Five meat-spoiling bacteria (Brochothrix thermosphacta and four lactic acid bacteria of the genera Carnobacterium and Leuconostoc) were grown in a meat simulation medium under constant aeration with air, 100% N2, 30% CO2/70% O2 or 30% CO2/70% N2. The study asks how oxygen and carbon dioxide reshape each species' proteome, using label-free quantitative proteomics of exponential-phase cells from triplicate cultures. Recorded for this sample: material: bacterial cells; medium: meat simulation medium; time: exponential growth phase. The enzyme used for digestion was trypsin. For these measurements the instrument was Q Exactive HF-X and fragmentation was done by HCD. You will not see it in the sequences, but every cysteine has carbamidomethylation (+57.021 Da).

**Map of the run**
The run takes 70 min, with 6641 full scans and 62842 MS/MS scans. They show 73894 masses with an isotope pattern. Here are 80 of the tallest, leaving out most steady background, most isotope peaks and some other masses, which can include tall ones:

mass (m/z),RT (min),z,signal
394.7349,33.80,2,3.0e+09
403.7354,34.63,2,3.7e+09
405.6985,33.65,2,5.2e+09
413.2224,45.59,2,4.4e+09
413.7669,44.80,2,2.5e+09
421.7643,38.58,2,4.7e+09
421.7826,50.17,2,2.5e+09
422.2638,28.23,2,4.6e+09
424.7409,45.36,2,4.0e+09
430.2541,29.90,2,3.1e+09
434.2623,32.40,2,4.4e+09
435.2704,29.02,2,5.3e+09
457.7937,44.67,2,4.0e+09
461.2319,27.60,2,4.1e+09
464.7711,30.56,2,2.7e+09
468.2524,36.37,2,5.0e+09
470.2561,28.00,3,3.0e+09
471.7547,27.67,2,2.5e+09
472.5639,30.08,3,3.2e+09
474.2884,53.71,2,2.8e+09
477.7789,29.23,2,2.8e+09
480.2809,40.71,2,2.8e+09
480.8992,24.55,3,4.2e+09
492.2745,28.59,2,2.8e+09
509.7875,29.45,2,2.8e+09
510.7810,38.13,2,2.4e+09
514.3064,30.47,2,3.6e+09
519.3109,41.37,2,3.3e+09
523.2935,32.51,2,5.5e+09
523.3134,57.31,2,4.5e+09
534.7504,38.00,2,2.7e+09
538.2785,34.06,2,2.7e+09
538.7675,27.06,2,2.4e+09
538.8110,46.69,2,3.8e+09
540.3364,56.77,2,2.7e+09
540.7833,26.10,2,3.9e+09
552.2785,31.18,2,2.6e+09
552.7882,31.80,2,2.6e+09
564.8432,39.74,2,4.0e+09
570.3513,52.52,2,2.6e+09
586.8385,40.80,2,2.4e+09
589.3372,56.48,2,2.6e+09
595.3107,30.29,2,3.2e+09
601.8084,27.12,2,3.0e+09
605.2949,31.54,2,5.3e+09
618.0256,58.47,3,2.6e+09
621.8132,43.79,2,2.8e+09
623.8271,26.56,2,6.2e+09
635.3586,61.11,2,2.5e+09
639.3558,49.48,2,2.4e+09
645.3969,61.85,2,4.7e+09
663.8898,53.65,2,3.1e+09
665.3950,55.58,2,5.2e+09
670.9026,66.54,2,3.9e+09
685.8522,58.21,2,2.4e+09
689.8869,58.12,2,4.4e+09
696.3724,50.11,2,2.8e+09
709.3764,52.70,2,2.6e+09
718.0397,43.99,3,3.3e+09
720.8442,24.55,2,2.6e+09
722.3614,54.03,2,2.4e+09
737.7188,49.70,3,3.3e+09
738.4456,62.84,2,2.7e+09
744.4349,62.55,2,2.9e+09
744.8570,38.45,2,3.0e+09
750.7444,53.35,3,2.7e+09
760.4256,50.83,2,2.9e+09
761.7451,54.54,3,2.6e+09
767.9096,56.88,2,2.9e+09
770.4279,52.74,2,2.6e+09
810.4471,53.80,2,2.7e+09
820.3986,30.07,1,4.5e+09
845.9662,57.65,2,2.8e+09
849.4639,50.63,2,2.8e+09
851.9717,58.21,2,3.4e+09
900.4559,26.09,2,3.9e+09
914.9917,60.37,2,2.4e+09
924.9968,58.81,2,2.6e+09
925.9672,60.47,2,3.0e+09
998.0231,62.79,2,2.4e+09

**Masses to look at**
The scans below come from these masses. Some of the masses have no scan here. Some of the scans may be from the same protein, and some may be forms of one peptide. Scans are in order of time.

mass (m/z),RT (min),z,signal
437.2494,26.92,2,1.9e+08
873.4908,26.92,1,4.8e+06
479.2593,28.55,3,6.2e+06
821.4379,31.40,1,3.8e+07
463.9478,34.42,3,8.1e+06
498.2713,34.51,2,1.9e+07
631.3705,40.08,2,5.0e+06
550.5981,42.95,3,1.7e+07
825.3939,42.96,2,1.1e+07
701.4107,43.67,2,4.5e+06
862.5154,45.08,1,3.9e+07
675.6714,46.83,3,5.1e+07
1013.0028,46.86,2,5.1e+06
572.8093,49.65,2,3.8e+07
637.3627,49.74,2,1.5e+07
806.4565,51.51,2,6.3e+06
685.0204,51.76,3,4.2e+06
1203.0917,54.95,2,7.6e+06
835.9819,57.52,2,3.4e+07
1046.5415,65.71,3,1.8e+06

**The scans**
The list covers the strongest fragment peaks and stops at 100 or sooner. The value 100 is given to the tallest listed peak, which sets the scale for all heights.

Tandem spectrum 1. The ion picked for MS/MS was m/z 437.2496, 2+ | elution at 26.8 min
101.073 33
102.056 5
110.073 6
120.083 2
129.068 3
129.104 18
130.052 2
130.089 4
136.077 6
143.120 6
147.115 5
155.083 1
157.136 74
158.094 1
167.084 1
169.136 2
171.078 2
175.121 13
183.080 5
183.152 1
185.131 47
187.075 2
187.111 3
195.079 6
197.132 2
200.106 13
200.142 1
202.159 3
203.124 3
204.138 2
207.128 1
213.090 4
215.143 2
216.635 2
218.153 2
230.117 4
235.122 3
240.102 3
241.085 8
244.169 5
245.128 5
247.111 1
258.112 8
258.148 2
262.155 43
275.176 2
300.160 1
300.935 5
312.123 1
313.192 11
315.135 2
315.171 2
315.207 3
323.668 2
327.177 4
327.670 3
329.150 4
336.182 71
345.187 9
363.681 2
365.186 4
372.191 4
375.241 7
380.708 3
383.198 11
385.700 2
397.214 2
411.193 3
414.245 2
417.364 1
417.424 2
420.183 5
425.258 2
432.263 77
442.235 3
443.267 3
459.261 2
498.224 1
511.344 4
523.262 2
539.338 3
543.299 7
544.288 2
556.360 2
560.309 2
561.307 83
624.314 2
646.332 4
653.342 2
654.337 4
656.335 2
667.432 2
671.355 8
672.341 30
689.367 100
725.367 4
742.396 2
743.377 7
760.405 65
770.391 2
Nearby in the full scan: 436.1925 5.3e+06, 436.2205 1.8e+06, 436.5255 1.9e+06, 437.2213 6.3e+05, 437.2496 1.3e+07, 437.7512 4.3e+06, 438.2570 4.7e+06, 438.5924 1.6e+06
Fragment assignments:
m/z 175.12: y1
m/z 262.16: y2
m/z 375.24: y3
m/z 432.26: y4
m/z 216.64: y4++
m/z 561.31: y5
m/z 689.37: y6
m/z 345.19: y6++
m/z 760.41: y7
m/z 380.71: y7++
m/z 185.13: b2
m/z 313.19: b3
m/z 442.24: b4
m/z 158.09: y1-NH3
m/z 245.13: y2-NH3
m/z 543.30: y5-H2O
m/z 671.36: y6-H2O
m/z 672.34: y6-NH3
m/z 336.18: y6-H2O++
m/z 742.40: y7-H2O
m/z 743.38: y7-NH3
m/z 372.19: y7-NH3++
m/z 157.14: a2
m/z 187.08: int EG
m/z 200.11: int AQ
m/z 230.12: int QE-CO
m/z 240.10: int QE-H2O
m/z 258.11: int QE
m/z 258.15: int GIS
m/z 300.16: int EGI
m/z 315.14: int QEG
m/z 329.15: int AQE
m/z 101.07: imm Q
m/z 102.06: imm E
ID: LAQEGISR (confidence 99%)

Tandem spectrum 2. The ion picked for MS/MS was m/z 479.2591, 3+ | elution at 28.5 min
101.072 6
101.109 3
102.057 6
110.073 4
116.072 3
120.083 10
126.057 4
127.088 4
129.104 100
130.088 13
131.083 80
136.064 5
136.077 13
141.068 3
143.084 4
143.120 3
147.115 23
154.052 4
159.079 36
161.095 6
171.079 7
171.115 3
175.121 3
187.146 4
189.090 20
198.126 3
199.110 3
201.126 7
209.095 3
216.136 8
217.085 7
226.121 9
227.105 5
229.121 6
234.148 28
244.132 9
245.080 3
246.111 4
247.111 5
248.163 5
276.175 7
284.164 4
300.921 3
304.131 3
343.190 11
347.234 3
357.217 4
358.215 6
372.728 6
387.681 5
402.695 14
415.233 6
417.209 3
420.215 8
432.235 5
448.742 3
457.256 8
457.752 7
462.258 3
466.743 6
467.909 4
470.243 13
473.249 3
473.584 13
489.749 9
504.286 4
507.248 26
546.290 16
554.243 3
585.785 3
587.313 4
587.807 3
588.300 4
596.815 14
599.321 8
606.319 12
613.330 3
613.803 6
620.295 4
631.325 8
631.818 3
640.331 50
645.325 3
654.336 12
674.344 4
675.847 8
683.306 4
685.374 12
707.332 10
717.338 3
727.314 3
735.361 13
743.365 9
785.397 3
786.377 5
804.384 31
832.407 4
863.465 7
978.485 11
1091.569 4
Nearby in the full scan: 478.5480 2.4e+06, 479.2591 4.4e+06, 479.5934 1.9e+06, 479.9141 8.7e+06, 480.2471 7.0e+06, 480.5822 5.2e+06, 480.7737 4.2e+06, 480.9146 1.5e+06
Fragment assignments:
m/z 147.12: y1
m/z 248.16: y2
m/z 620.30: y5
m/z 707.33: y6
m/z 804.38: y7
m/z 402.70: y7++
m/z 466.74: y8++
m/z 596.82: y10++
m/z 654.34: y11++
m/z 244.13: b2
m/z 357.22: b3
m/z 504.29: b4
m/z 645.33: b11++
m/z 129.10: y1-H2O
m/z 130.09: y1-NH3
m/z 116.07: y2-NH3++
m/z 358.22: y3-H2O
m/z 786.38: y7-H2O
m/z 587.81: y10-H2O++
m/z 588.30: y10-NH3++
m/z 226.12: b2-H2O
m/z 227.11: b2-NH3
m/z 101.11: a1
m/z 216.14: a2
m/z 473.25: parent-H2O+++
m/z 473.58: parent-NH3+++
m/z 101.07: imm Q
m/z 102.06: imm E
m/z 120.08: imm F
ID: KDLFKPSEDQTK (confidence 99%)

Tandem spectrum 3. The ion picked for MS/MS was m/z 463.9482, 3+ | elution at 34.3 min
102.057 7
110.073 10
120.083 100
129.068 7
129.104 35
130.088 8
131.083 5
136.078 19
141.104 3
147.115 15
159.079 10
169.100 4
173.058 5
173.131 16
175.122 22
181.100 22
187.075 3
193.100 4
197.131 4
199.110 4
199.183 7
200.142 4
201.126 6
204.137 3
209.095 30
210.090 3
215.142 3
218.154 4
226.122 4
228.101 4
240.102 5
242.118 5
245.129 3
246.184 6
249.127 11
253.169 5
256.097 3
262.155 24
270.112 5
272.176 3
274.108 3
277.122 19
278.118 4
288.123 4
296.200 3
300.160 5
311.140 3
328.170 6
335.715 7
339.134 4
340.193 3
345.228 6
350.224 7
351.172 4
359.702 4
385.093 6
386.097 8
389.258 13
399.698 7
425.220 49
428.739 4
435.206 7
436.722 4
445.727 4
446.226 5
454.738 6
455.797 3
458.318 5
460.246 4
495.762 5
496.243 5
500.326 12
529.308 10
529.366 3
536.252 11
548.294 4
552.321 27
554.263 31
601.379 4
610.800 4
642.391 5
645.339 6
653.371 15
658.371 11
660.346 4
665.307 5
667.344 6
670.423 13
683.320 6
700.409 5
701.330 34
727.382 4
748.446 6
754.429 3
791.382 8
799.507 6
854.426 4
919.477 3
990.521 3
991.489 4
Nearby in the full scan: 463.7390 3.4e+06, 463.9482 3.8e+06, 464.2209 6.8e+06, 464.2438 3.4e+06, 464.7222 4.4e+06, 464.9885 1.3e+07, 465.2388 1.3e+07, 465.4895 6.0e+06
Fragment assignments:
m/z 147.12: y1
m/z 500.33: y4
m/z 601.38: y5
m/z 748.45: y6
m/z 529.31: b5
m/z 642.39: b6
m/z 129.10: y1-H2O
m/z 130.09: y1-NH3
m/z 120.08: imm F
ID: TKDALIFTPQKK (confidence 90%)

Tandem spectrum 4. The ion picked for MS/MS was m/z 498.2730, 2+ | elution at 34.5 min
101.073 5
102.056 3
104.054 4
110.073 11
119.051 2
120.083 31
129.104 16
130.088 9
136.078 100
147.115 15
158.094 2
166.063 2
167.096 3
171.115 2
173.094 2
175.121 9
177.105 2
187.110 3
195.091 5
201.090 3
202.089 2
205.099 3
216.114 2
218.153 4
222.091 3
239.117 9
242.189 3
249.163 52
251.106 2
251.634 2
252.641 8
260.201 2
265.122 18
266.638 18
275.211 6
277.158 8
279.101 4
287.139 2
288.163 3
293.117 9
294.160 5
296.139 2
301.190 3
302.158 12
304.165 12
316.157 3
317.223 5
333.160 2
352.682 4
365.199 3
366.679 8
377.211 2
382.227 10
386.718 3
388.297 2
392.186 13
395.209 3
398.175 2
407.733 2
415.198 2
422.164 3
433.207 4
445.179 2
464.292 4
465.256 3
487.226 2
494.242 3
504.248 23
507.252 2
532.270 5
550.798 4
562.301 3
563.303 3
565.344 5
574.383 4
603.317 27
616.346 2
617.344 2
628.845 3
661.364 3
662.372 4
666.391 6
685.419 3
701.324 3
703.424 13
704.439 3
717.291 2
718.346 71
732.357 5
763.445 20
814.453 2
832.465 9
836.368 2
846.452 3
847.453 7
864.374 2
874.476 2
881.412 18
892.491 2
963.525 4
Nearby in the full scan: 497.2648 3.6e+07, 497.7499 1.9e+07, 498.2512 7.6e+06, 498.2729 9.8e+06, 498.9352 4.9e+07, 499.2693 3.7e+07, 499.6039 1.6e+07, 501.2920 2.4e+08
Fragment assignments:
m/z 147.12: y1
m/z 275.21: y2
m/z 388.30: y3
m/z 574.38: y4
m/z 703.42: y5
m/z 832.47: y6
m/z 293.12: b2
m/z 422.16: b3
m/z 129.10: y1-H2O
m/z 130.09: y1-NH3
m/z 685.42: y5-H2O
m/z 814.45: y6-H2O
m/z 407.73: y6-H2O++
m/z 265.12: a2
m/z 445.18: int EEW
m/z 102.06: imm E
m/z 136.08: imm Y
ID: YEEWLKK (confidence 99%)

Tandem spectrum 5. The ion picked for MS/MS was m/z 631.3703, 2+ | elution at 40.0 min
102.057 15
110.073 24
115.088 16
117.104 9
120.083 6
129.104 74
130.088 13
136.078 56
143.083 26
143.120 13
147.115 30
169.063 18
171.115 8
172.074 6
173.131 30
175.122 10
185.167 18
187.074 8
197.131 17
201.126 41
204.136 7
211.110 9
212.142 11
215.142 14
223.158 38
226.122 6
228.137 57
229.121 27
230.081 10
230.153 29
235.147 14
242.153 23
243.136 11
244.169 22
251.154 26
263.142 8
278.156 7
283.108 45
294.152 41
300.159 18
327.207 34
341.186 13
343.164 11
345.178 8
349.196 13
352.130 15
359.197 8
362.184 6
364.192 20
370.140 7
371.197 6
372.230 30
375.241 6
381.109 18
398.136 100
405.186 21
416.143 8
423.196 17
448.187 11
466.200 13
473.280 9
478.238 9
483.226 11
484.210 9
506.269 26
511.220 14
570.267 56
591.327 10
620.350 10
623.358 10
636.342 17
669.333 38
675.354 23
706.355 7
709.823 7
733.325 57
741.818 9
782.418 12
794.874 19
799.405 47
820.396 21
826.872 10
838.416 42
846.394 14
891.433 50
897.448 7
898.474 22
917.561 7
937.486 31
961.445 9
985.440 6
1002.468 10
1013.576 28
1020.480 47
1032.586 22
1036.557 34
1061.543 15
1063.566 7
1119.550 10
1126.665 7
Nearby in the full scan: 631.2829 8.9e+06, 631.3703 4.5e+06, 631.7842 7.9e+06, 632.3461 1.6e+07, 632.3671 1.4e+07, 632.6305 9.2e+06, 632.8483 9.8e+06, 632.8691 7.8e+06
Compared with scan 3, the neutral mass is about 128.10 Da lighter. Shared peaks include that scan's y1. Moved by the same mass: scan 3's y4 to 372.23 (y3 here), y5 to 473.28 (y4 here), y6 to 620.35 (y5 here).
Fragment assignments:
m/z 147.12: y1
m/z 372.23: y3
m/z 473.28: y4
m/z 620.35: y5
m/z 917.56: y8
m/z 1032.59: y9
m/z 230.15: b2
m/z 345.18: b3
m/z 129.10: y1-H2O
m/z 130.09: y1-NH3
m/z 212.14: b2-H2O
m/z 120.08: imm F
ID: TKDALIFTPQK (confidence 90%)
Further peaks fit a co-eluting peptide: AAVEANDIEAMK, charge 2, m/z 631.32; its peaks: b2 143.08, b3 242.15, y2 278.16, y3 349.20, b4 371.20, y4 478.24, y5 591.33, y6 706.36, y7 820.40, y8 891.43, y9 1020.48, y10 1119.55

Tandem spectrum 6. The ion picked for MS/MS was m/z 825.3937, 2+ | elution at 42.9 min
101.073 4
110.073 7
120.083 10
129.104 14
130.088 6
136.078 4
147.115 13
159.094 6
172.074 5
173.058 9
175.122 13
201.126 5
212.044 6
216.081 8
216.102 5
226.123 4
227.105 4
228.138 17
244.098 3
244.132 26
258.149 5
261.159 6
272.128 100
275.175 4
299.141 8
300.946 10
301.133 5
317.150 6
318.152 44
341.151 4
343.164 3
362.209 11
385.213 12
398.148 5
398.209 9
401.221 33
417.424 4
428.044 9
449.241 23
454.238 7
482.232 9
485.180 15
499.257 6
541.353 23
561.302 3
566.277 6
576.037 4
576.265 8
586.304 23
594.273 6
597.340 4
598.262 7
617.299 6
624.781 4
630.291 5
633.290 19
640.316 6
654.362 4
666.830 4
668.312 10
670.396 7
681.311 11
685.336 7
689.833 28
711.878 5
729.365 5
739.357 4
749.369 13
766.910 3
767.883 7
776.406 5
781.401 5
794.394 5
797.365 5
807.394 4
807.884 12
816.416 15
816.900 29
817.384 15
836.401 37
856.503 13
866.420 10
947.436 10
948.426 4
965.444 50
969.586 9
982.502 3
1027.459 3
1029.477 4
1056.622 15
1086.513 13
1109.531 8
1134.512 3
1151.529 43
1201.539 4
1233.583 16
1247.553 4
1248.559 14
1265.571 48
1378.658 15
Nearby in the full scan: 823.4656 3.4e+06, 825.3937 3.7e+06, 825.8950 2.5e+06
Fragment assignments:
m/z 147.12: y1
m/z 275.18: y2
m/z 362.21: y3
m/z 449.24: y4
m/z 586.30: y5
m/z 749.37: y6
m/z 836.40: y7
m/z 965.44: y8
m/z 1151.53: y9
m/z 576.27: y9++
m/z 1265.57: y10
m/z 633.29: y10++
m/z 1378.66: y11
m/z 689.83: y11++
m/z 767.88: y13++
m/z 173.06: b2
m/z 272.13: b3
m/z 385.21: b4
m/z 499.26: b5
m/z 685.34: b6
m/z 1201.54: b10
m/z 129.10: y1-H2O
m/z 130.09: y1-NH3
m/z 258.15: y2-NH3
m/z 947.44: y8-H2O
m/z 948.43: y8-NH3
m/z 1247.55: y10-H2O
m/z 624.78: y10-NH3++
m/z 482.23: b5-NH3
m/z 668.31: b6-NH3
m/z 244.13: a3
m/z 216.10: int SQ
m/z 228.14: int LN
m/z 301.13: int NW
m/z 101.07: imm Q
m/z 110.07: imm H
m/z 136.08: imm Y
m/z 159.09: imm W
ID: DGVLNWESYHSSQK (confidence 99%)

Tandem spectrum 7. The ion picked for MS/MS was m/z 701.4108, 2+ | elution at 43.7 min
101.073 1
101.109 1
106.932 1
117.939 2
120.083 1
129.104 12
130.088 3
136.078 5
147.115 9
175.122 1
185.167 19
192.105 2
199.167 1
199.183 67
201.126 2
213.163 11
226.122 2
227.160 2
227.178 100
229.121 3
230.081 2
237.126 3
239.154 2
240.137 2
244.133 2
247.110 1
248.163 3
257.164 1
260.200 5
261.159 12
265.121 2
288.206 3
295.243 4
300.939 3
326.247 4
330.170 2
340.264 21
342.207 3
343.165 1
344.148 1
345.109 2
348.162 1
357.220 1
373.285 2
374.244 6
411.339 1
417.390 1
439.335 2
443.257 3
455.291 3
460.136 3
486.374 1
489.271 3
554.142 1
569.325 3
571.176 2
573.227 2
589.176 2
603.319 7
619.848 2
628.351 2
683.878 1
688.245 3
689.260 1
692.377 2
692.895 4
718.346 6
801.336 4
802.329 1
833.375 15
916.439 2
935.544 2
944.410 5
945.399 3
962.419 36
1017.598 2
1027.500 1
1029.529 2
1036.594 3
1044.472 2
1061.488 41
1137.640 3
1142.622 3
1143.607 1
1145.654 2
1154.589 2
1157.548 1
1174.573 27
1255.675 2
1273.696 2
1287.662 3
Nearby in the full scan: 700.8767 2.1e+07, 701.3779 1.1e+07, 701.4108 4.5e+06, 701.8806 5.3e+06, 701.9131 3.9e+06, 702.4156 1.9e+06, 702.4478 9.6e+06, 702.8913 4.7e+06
Fragment assignments:
m/z 147.12: y1
m/z 260.20: y2
m/z 373.29: y3
m/z 486.37: y4
m/z 1017.60: y9
m/z 1145.65: y10
m/z 1273.70: y11
m/z 257.16: b2
m/z 916.44: b8
m/z 1029.53: b9
m/z 1142.62: b10
m/z 628.35: b11++
m/z 129.10: y1-H2O
m/z 130.09: y1-NH3
m/z 239.15: b2-H2O
m/z 240.14: b2-NH3
m/z 619.85: b11-NH3++
m/z 101.11: a1
m/z 357.22: a3
m/z 692.90: parent-NH3++
m/z 101.07: imm Q
ID: KQQSEVSELLLK (confidence 90%)
Further peaks fit a co-eluting peptide: ILIVEDDNDINK, charge 2, m/z 700.88; its peaks: b2 227.18, y2 261.16, b3 340.26, y3 374.24, b4 439.34, y4 489.27, y5 603.32, y6 718.35, y7 833.38, y8 962.42, b9 1027.50, y9 1061.49, y10 1174.57, y11 1287.66

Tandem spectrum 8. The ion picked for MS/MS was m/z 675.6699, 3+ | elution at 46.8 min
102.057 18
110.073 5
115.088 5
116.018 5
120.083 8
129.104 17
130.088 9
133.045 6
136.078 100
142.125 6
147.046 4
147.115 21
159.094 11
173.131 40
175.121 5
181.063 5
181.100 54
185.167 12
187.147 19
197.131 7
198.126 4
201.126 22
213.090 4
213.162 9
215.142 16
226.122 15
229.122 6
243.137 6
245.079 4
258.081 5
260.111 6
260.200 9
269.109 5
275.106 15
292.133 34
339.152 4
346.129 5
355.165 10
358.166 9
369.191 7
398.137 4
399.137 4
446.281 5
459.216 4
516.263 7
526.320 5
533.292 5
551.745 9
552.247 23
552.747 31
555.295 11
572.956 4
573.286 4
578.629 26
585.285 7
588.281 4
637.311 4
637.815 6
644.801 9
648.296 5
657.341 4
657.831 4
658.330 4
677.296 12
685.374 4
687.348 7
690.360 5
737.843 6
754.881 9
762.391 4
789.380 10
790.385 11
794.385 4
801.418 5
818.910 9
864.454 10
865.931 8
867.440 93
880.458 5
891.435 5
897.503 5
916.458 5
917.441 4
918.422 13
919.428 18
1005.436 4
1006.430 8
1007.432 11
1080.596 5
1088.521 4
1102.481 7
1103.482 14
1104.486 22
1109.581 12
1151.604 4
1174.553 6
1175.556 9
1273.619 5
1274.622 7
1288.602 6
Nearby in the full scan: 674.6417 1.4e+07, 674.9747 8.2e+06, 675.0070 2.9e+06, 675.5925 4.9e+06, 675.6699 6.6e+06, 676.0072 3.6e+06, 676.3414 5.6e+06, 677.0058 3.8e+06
Fragment assignments:
m/z 147.12: y1
m/z 260.20: y2
m/z 446.28: y3
m/z 867.44: y6
m/z 1151.60: y9
m/z 690.36: y11++
m/z 754.88: y12++
m/z 818.91: y13++
m/z 578.63: y14+++
m/z 292.13: b2
m/z 129.10: y1-H2O
m/z 130.09: y1-NH3
m/z 687.35: y5-NH3
m/z 275.11: b2-NH3
m/z 355.17: int PQE
m/z 358.17: int EVE
m/z 102.06: imm E
m/z 136.08: imm Y
m/z 159.09: imm W
ID: YQPQEVEAGRYEEWLK (confidence 99%)

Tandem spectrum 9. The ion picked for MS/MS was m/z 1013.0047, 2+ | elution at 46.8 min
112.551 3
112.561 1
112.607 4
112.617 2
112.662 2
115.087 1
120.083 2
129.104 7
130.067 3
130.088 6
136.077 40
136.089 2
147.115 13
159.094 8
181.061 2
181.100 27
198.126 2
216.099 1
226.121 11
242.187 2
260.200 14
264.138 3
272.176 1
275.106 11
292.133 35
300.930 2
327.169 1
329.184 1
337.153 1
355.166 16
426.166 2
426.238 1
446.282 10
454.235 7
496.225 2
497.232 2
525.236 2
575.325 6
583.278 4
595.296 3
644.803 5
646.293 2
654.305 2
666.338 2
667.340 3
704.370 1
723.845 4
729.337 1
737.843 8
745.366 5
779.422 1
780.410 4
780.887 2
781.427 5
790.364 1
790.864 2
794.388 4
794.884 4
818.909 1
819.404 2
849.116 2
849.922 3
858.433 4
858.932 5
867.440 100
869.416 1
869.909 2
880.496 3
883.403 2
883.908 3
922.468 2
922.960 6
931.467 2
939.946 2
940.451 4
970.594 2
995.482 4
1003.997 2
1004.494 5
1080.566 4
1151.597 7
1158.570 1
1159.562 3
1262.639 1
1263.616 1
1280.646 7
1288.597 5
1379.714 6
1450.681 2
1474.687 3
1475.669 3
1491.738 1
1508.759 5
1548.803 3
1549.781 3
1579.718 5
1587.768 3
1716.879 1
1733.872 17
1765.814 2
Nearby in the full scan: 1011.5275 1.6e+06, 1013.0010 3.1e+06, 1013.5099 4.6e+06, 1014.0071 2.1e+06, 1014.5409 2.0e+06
Same neutral mass as scan 8, at another charge and at about the same time. The peaks in common include scan 8's b2, y1, y2, y3, y6, y9 and y13++.
Fragment assignments:
m/z 147.12: y1
m/z 260.20: y2
m/z 446.28: y3
m/z 575.33: y4
m/z 704.37: y5
m/z 867.44: y6
m/z 1080.57: y8
m/z 1151.60: y9
m/z 1280.65: y10
m/z 1379.71: y11
m/z 1508.76: y12
m/z 818.91: y13++
m/z 1733.87: y14
m/z 931.47: y15++
m/z 292.13: b2
m/z 646.29: b5
m/z 745.37: b6
m/z 1158.57: b10
m/z 1450.68: b12
m/z 1579.72: b13
m/z 790.36: b13++
m/z 1765.81: b14
m/z 883.40: b14++
m/z 939.95: b15++
m/z 129.10: y1-H2O
m/z 130.09: y1-NH3
m/z 242.19: y2-H2O
m/z 1262.64: y10-H2O
m/z 1263.62: y10-NH3
m/z 1491.74: y12-NH3
m/z 858.43: y14-H2O++
m/z 858.93: y14-NH3++
m/z 922.47: y15-H2O++
m/z 922.96: y15-NH3++
m/z 275.11: b2-NH3
m/z 264.14: a2
m/z 1004.00: parent-H2O++
m/z 1004.49: parent-NH3++
m/z 198.13: int QP-CO
m/z 226.12: int QP
m/z 337.15: int PQE-H2O
m/z 355.17: int PQE
m/z 454.24: int PQEV
m/z 583.28: int PQEVE
m/z 136.08: imm Y
m/z 159.09: imm W
m/z 790.86: b13++ isotope
m/z 819.40: y13++ isotope
m/z 883.91: b14++ isotope
m/z 940.45: b15++ isotope
ID: YQPQEVEAGRYEEWLK (confidence 99%)

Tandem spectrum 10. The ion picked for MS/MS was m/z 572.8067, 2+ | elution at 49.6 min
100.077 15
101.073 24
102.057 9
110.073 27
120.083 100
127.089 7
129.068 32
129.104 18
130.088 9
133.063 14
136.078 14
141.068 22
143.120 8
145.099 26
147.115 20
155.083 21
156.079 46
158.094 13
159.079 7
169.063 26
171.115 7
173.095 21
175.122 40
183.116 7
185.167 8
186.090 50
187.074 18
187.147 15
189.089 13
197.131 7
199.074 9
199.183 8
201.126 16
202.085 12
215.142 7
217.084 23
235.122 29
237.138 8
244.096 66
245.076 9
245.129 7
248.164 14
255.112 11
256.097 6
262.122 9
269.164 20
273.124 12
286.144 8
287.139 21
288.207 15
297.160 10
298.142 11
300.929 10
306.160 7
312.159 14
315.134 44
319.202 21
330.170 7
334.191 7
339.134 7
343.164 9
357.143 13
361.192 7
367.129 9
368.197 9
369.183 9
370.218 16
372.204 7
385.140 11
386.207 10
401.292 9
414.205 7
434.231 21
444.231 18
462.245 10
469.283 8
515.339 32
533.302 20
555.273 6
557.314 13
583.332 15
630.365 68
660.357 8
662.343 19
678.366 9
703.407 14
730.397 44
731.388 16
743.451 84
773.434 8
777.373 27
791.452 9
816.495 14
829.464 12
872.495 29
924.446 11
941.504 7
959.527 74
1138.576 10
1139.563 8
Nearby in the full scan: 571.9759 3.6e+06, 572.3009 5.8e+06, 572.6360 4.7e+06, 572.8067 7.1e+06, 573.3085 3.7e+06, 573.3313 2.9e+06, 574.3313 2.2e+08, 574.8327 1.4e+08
Fragment assignments:
m/z 175.12: y1
m/z 288.21: y2
m/z 401.29: y3
m/z 515.34: y4
m/z 630.37: y5
m/z 743.45: y6
m/z 872.50: y7
m/z 959.53: y8
m/z 186.09: b2
m/z 273.12: b3
m/z 169.06: b2-NH3
m/z 255.11: b3-H2O
m/z 256.10: b3-NH3
m/z 385.14: b4-NH3
m/z 158.09: a2
m/z 245.13: a3
m/z 312.16: int SEL-H2O
m/z 330.17: int SEL
m/z 343.16: int LDN
m/z 102.06: imm E
ID: ANSELDNLLR (confidence 90%)
Further peaks fit a co-eluting peptide: ATAPHVTLFDEVDATK, charge 3, m/z 572.30; its peaks: y1 147.12, b2 173.10, y2 248.16, y3 319.20, y4 434.23, y5 533.30, y6 662.34, b7 678.37, y7 777.37, b8 791.45, y8 924.45, y10 1138.58

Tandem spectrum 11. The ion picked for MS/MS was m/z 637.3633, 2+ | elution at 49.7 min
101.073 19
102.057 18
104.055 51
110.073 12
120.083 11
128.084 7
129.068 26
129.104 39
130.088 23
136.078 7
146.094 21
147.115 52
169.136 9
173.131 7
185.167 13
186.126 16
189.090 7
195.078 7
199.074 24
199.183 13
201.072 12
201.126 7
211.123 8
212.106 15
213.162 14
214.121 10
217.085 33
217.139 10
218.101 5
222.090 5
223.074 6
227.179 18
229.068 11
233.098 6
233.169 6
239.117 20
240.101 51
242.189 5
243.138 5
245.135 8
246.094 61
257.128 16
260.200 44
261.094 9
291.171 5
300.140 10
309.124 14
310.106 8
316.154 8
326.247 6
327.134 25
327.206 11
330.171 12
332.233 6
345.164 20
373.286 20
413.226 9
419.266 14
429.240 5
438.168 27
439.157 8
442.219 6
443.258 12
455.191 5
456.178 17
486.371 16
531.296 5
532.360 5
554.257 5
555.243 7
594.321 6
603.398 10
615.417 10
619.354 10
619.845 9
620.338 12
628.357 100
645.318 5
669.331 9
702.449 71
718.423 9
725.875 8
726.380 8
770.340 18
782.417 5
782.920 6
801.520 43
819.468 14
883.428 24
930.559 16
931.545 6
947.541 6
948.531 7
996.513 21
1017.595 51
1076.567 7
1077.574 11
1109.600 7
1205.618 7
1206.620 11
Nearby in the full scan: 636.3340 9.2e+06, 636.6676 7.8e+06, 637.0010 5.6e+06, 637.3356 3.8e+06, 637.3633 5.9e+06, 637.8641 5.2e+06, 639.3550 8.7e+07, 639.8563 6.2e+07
Compared with scan 7, the neutral mass is about 128.10 Da lighter. Shared peaks include scan 7's y1, y2, y3, y4 and y9.
Fragment assignments:
m/z 147.12: y1
m/z 260.20: y2
m/z 373.29: y3
m/z 486.37: y4
m/z 615.42: y5
m/z 702.45: y6
m/z 801.52: y7
m/z 930.56: y8
m/z 1017.60: y9
m/z 257.13: b2
m/z 129.10: y1-H2O
m/z 130.09: y1-NH3
m/z 242.19: y2-H2O
m/z 239.12: b2-H2O
m/z 240.10: b2-NH3
m/z 327.13: b3-NH3
m/z 455.19: b4-H2O
m/z 456.18: b4-NH3
m/z 555.24: b5-NH3
m/z 770.34: b7-H2O
m/z 883.43: b8-H2O
m/z 996.51: b9-H2O
m/z 1109.60: b10-H2O
m/z 101.07: a1
m/z 628.36: parent-H2O++
m/z 189.09: int SE-CO
m/z 199.07: int SE-H2O
m/z 199.18: int LL-CO
m/z 217.09: int SE
m/z 227.18: int LL
m/z 243.14: int EL
m/z 316.15: int SEV
m/z 330.17: int SEL
m/z 429.24: int VSEL
m/z 443.26: int SELL
m/z 102.06: imm E
ID: QQSEVSELLLK (confidence 99%)

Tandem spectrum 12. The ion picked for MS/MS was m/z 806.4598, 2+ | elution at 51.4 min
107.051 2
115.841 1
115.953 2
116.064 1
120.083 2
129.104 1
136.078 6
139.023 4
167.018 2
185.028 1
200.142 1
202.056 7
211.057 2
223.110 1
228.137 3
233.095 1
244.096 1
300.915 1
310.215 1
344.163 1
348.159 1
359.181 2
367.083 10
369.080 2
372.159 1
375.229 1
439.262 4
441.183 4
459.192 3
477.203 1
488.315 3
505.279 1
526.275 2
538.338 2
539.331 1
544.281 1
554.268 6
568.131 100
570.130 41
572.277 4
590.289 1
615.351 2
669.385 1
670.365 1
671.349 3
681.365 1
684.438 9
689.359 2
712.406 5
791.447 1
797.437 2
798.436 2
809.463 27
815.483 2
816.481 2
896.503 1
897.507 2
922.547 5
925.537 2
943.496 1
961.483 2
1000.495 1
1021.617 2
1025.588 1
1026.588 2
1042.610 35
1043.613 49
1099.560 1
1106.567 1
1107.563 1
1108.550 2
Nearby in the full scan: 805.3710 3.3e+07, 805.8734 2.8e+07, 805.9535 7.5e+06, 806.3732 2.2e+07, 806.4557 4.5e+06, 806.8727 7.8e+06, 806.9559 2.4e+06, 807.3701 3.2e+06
Fragment assignments:
m/z 615.35: y6
m/z 712.41: y7
m/z 809.46: y8
m/z 922.55: y9
m/z 1021.62: y10
m/z 477.20: b4
m/z 590.29: b5
m/z 689.36: b6
m/z 129.10: y1-H2O
m/z 791.45: y8-H2O
m/z 372.16: b3-H2O
m/z 459.19: b4-H2O
m/z 572.28: b5-H2O
m/z 671.35: b6-H2O
m/z 797.44: parent-NH3++
m/z 136.08: imm Y
ID: EPYSIVIPPPNVTGK with an M+1 precursor (confidence 90%)

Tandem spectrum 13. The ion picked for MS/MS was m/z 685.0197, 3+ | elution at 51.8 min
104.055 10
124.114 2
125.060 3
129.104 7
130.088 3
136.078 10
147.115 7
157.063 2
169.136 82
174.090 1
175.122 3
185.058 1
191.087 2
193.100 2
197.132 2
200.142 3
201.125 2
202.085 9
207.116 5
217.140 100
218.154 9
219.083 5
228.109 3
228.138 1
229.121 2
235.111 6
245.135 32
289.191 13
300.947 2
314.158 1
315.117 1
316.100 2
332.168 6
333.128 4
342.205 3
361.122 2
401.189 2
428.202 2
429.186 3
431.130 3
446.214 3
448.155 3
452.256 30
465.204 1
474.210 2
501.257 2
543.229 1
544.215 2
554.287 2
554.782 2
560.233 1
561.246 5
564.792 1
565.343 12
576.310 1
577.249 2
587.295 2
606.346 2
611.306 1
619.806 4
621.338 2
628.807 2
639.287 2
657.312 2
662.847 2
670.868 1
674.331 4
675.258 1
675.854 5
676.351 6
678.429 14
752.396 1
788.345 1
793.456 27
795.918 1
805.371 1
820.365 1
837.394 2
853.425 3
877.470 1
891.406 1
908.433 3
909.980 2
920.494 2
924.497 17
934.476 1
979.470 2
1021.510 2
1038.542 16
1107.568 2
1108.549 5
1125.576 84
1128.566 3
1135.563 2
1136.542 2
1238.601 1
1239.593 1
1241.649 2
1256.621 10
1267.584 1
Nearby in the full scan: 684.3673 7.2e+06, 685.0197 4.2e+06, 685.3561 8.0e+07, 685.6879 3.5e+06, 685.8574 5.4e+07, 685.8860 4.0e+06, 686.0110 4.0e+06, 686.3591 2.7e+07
Fragment assignments:
m/z 175.12: y1
m/z 877.47: y9
m/z 1128.57: y12
m/z 564.79: y12++
m/z 1241.65: y13
m/z 621.34: y13++
m/z 670.87: y14++
m/z 752.40: y15++
m/z 795.92: y16++
m/z 853.43: y17++
m/z 909.98: y18++
m/z 235.11: b2
m/z 1021.51: b10-H2O
m/z 207.12: a2
m/z 104.06: imm M
m/z 136.08: imm Y
ID: YAIDSYVIGGHSLGGVMASR (confidence 90%)
Further peaks fit a co-eluting peptide: LMSNMDLIYAAK, charge 2, m/z 685.36; its peaks: y1 147.12, y2 218.15, b2 245.14, y3 289.19, b3 332.17, b4 446.21, y4 452.26, y5 565.34, y6 678.43, y7 793.46, b7 805.37, y8 924.50, y9 1038.54, y10 1125.58, y11 1256.62

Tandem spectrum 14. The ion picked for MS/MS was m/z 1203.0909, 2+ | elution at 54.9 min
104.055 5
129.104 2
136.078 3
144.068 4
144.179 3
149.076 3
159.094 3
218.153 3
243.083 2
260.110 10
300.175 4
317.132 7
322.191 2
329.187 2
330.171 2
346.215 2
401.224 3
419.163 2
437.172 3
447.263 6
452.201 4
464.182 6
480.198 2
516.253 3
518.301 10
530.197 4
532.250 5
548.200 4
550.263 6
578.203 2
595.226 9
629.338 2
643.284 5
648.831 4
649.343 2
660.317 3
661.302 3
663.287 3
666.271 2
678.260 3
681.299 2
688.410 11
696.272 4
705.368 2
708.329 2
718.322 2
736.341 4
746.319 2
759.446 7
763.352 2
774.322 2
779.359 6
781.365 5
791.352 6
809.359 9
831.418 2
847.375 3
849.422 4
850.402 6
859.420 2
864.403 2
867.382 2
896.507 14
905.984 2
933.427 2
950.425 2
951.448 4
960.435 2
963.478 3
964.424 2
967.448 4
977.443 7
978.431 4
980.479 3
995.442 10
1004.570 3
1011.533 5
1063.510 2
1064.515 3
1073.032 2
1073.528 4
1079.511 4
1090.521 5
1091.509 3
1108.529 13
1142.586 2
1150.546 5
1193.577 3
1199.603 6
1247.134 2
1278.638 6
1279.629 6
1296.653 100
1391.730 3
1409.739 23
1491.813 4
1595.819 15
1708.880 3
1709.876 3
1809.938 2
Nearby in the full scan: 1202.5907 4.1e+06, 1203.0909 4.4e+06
Fragment assignments:
m/z 218.15: y2
m/z 346.22: y3
m/z 447.26: y4
m/z 518.30: y5
m/z 688.41: y7
m/z 759.45: y8
m/z 896.51: y9
m/z 1011.53: y10
m/z 1142.59: y11
m/z 1199.60: y12
m/z 1296.65: y13
m/z 648.83: y13++
m/z 1409.74: y14
m/z 705.37: y14++
m/z 1595.82: y15
m/z 1073.03: y20++
m/z 260.11: b2
m/z 317.13: b3
m/z 480.20: b4
m/z 595.23: b5
m/z 696.27: b6
m/z 809.36: b7
m/z 995.44: b8
m/z 1108.53: b9
m/z 129.10: y1-H2O
m/z 329.19: y3-NH3
m/z 1278.64: y13-H2O
m/z 1279.63: y13-NH3
m/z 1391.73: y14-H2O
m/z 243.08: b2-NH3
m/z 578.20: b5-NH3
m/z 678.26: b6-H2O
m/z 791.35: b7-H2O
m/z 1090.52: b9-H2O
m/z 1091.51: b9-NH3
m/z 452.20: a4
m/z 781.37: a7
m/z 967.45: a8
m/z 1193.58: parent-H2O++
m/z 300.18: int LW
m/z 330.17: int DTL
m/z 401.22: int TLW
m/z 437.17: int GYDT
m/z 464.18: int QGYD
m/z 516.25: int DTLW
m/z 104.06: imm M
m/z 136.08: imm Y
m/z 159.09: imm W
m/z 1073.53: y20++ isotope
ID: MQGYDTLWLPGMDHAGIATQAK with an M+1 precursor (confidence 99%)

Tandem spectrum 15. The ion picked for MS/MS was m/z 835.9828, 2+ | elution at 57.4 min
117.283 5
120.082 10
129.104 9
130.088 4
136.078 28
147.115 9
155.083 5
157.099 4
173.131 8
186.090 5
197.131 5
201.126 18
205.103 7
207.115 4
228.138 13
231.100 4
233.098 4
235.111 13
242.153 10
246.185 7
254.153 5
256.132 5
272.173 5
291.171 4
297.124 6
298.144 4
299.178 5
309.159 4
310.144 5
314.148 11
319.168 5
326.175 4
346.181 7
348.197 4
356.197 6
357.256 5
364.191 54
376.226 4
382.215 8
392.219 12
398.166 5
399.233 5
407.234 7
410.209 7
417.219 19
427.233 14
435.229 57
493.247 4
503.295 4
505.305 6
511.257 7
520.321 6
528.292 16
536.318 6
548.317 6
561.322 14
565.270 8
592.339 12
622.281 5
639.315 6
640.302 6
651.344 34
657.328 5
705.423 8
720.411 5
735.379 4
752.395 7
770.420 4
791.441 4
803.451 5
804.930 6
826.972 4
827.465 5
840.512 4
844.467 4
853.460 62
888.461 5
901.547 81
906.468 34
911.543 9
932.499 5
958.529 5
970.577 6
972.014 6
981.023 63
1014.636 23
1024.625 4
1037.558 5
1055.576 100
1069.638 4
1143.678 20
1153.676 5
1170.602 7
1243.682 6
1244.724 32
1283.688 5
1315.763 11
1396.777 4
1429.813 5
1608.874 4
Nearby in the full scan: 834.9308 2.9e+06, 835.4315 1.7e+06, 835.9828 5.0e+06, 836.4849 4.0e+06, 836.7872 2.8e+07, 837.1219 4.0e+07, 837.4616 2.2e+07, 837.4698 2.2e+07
Fragment assignments:
m/z 147.12: y1
m/z 291.17: y3
m/z 392.22: y4
m/z 505.31: y5
m/z 592.34: y6
m/z 705.42: y7
m/z 901.55: y9
m/z 1014.64: y10
m/z 1143.68: y11
m/z 1244.72: y12
m/z 1315.76: y13
m/z 1429.81: y14
m/z 242.15: b3
m/z 356.20: b4
m/z 427.23: b5
m/z 657.33: b7
m/z 770.42: b8
m/z 129.10: y1-H2O
m/z 130.09: y1-NH3
m/z 410.21: b5-NH3
m/z 511.26: b6-NH3
m/z 639.32: b7-H2O
m/z 640.30: b7-NH3
m/z 826.97: parent-H2O++
m/z 827.47: parent-NH3++
ID: GALNATELPVLSITGSK (confidence 99%)

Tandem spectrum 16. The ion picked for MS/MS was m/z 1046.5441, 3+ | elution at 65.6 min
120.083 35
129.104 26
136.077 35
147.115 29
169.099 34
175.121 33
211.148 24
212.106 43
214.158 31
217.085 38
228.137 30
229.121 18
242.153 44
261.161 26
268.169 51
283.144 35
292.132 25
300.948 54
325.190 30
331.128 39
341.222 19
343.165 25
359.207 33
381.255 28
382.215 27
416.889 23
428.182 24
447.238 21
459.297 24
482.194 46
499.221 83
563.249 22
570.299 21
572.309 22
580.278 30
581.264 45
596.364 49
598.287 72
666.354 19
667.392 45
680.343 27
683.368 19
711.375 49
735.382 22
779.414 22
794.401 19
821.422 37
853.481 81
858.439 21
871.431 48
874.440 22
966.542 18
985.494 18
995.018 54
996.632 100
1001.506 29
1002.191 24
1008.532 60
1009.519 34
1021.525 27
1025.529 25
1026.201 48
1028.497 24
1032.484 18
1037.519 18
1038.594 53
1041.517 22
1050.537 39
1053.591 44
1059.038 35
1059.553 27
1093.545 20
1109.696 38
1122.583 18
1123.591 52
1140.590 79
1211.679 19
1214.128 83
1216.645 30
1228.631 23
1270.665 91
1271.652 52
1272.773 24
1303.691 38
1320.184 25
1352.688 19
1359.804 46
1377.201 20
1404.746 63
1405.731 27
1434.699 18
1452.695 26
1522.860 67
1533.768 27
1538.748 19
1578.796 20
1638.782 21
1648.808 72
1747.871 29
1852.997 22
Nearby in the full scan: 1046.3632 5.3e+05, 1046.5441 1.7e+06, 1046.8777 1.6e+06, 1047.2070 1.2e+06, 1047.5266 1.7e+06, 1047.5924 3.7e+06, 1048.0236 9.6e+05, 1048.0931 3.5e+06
Fragment assignments:
m/z 147.12: y1
m/z 459.30: y4
m/z 596.36: y5
m/z 667.39: y6
m/z 853.48: y7
m/z 966.54: y8
m/z 1053.59: y9
m/z 1216.65: y10
m/z 1303.69: y11
m/z 1404.75: y12
m/z 1533.77: y13
m/z 1648.81: y14
m/z 1747.87: y15
m/z 874.44: y15++
m/z 995.02: y18++
m/z 1059.04: y19++
m/z 1140.59: y20++
m/z 1214.13: y21++
m/z 1270.67: y22++
m/z 1320.18: y23++
m/z 217.09: b2
m/z 331.13: b3
m/z 428.18: b4
m/z 499.22: b5
m/z 598.29: b6
m/z 711.38: b7
m/z 858.44: b8
m/z 1021.53: b9
m/z 129.10: y1-H2O
m/z 1050.54: y19-NH3++
m/z 482.19: b5-NH3
m/z 580.28: b6-H2O
m/z 581.26: b6-NH3
m/z 242.15: int GAL
m/z 268.17: int PAV
m/z 283.14: int NPA
m/z 341.22: int GALV
m/z 381.26: int PAVL
m/z 120.08: imm F
m/z 136.08: imm Y
ID: TDNPAVLFYQGALVDETSYSIWAHQLAK (confidence 99%)
Further peaks fit a co-eluting peptide: DVAGLSVEETAEVFAEWNK, charge 2, m/z 1047.52; its peaks: b4 343.17, y3 447.24, y9 1093.55, y14 1638.78

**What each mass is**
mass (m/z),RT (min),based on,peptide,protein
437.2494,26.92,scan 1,LAQEGISR,valS
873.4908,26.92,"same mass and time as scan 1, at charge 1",LAQEGISR,valS
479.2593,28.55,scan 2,KDLFKPSEDQTK,valS
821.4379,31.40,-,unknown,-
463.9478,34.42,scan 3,TKDALIFTPQKK,Alpha/beta hydrolase (A0AAW9JUW5)
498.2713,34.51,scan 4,YEEWLKK,valS
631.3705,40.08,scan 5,TKDALIFTPQK,Alpha/beta hydrolase (A0AAW9JUW5)
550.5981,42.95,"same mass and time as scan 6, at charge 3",DGVLNWESYHSSQK,Alpha/beta hydrolase (A0AAW9JUW5)
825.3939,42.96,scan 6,DGVLNWESYHSSQK,Alpha/beta hydrolase (A0AAW9JUW5)
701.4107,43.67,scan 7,KQQSEVSELLLK,Alpha/beta hydrolase (A0AAW9JUW5)
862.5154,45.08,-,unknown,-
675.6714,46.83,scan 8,YQPQEVEAGRYEEWLK,valS
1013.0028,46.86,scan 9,YQPQEVEAGRYEEWLK,valS
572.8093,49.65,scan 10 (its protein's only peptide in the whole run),ANSELDNLLR,AI-2E family transporter (A0AAW9JRV3) (rests on one peptide)
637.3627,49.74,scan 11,QQSEVSELLLK,Alpha/beta hydrolase (A0AAW9JUW5)
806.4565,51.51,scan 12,EPYSIVIPPPNVTGK with an M+1 precursor,valS
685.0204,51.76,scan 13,YAIDSYVIGGHSLGGVMASR,Alpha/beta hydrolase (A0AAW9JUW5)
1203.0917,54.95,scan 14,MQGYDTLWLPGMDHAGIATQAK with an M+1 precursor,valS
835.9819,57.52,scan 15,GALNATELPVLSITGSK,Alpha/beta hydrolase (A0AAW9JUW5)
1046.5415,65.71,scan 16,TDNPAVLFYQGALVDETSYSIWAHQLAK,Alpha/beta hydrolase (A0AAW9JUW5)

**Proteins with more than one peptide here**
- Scans 1, 2, 4, 8, 9, 12 and 14: 6 peptides of Valine--tRNA ligase (valS, A0AAW9KDL0). These scans cover residues 11-53, 74-95 and 100-107 of its 881 residues.
- Scans 3, 5, 6, 7, 11, 13, 15 and 16: 8 peptides of Alpha/beta hydrolase (RAK27_16940, A0AAW9JUW5). These scans cover residues 52-91, 120-139, 163-193 and 230-241 of its 278 residues.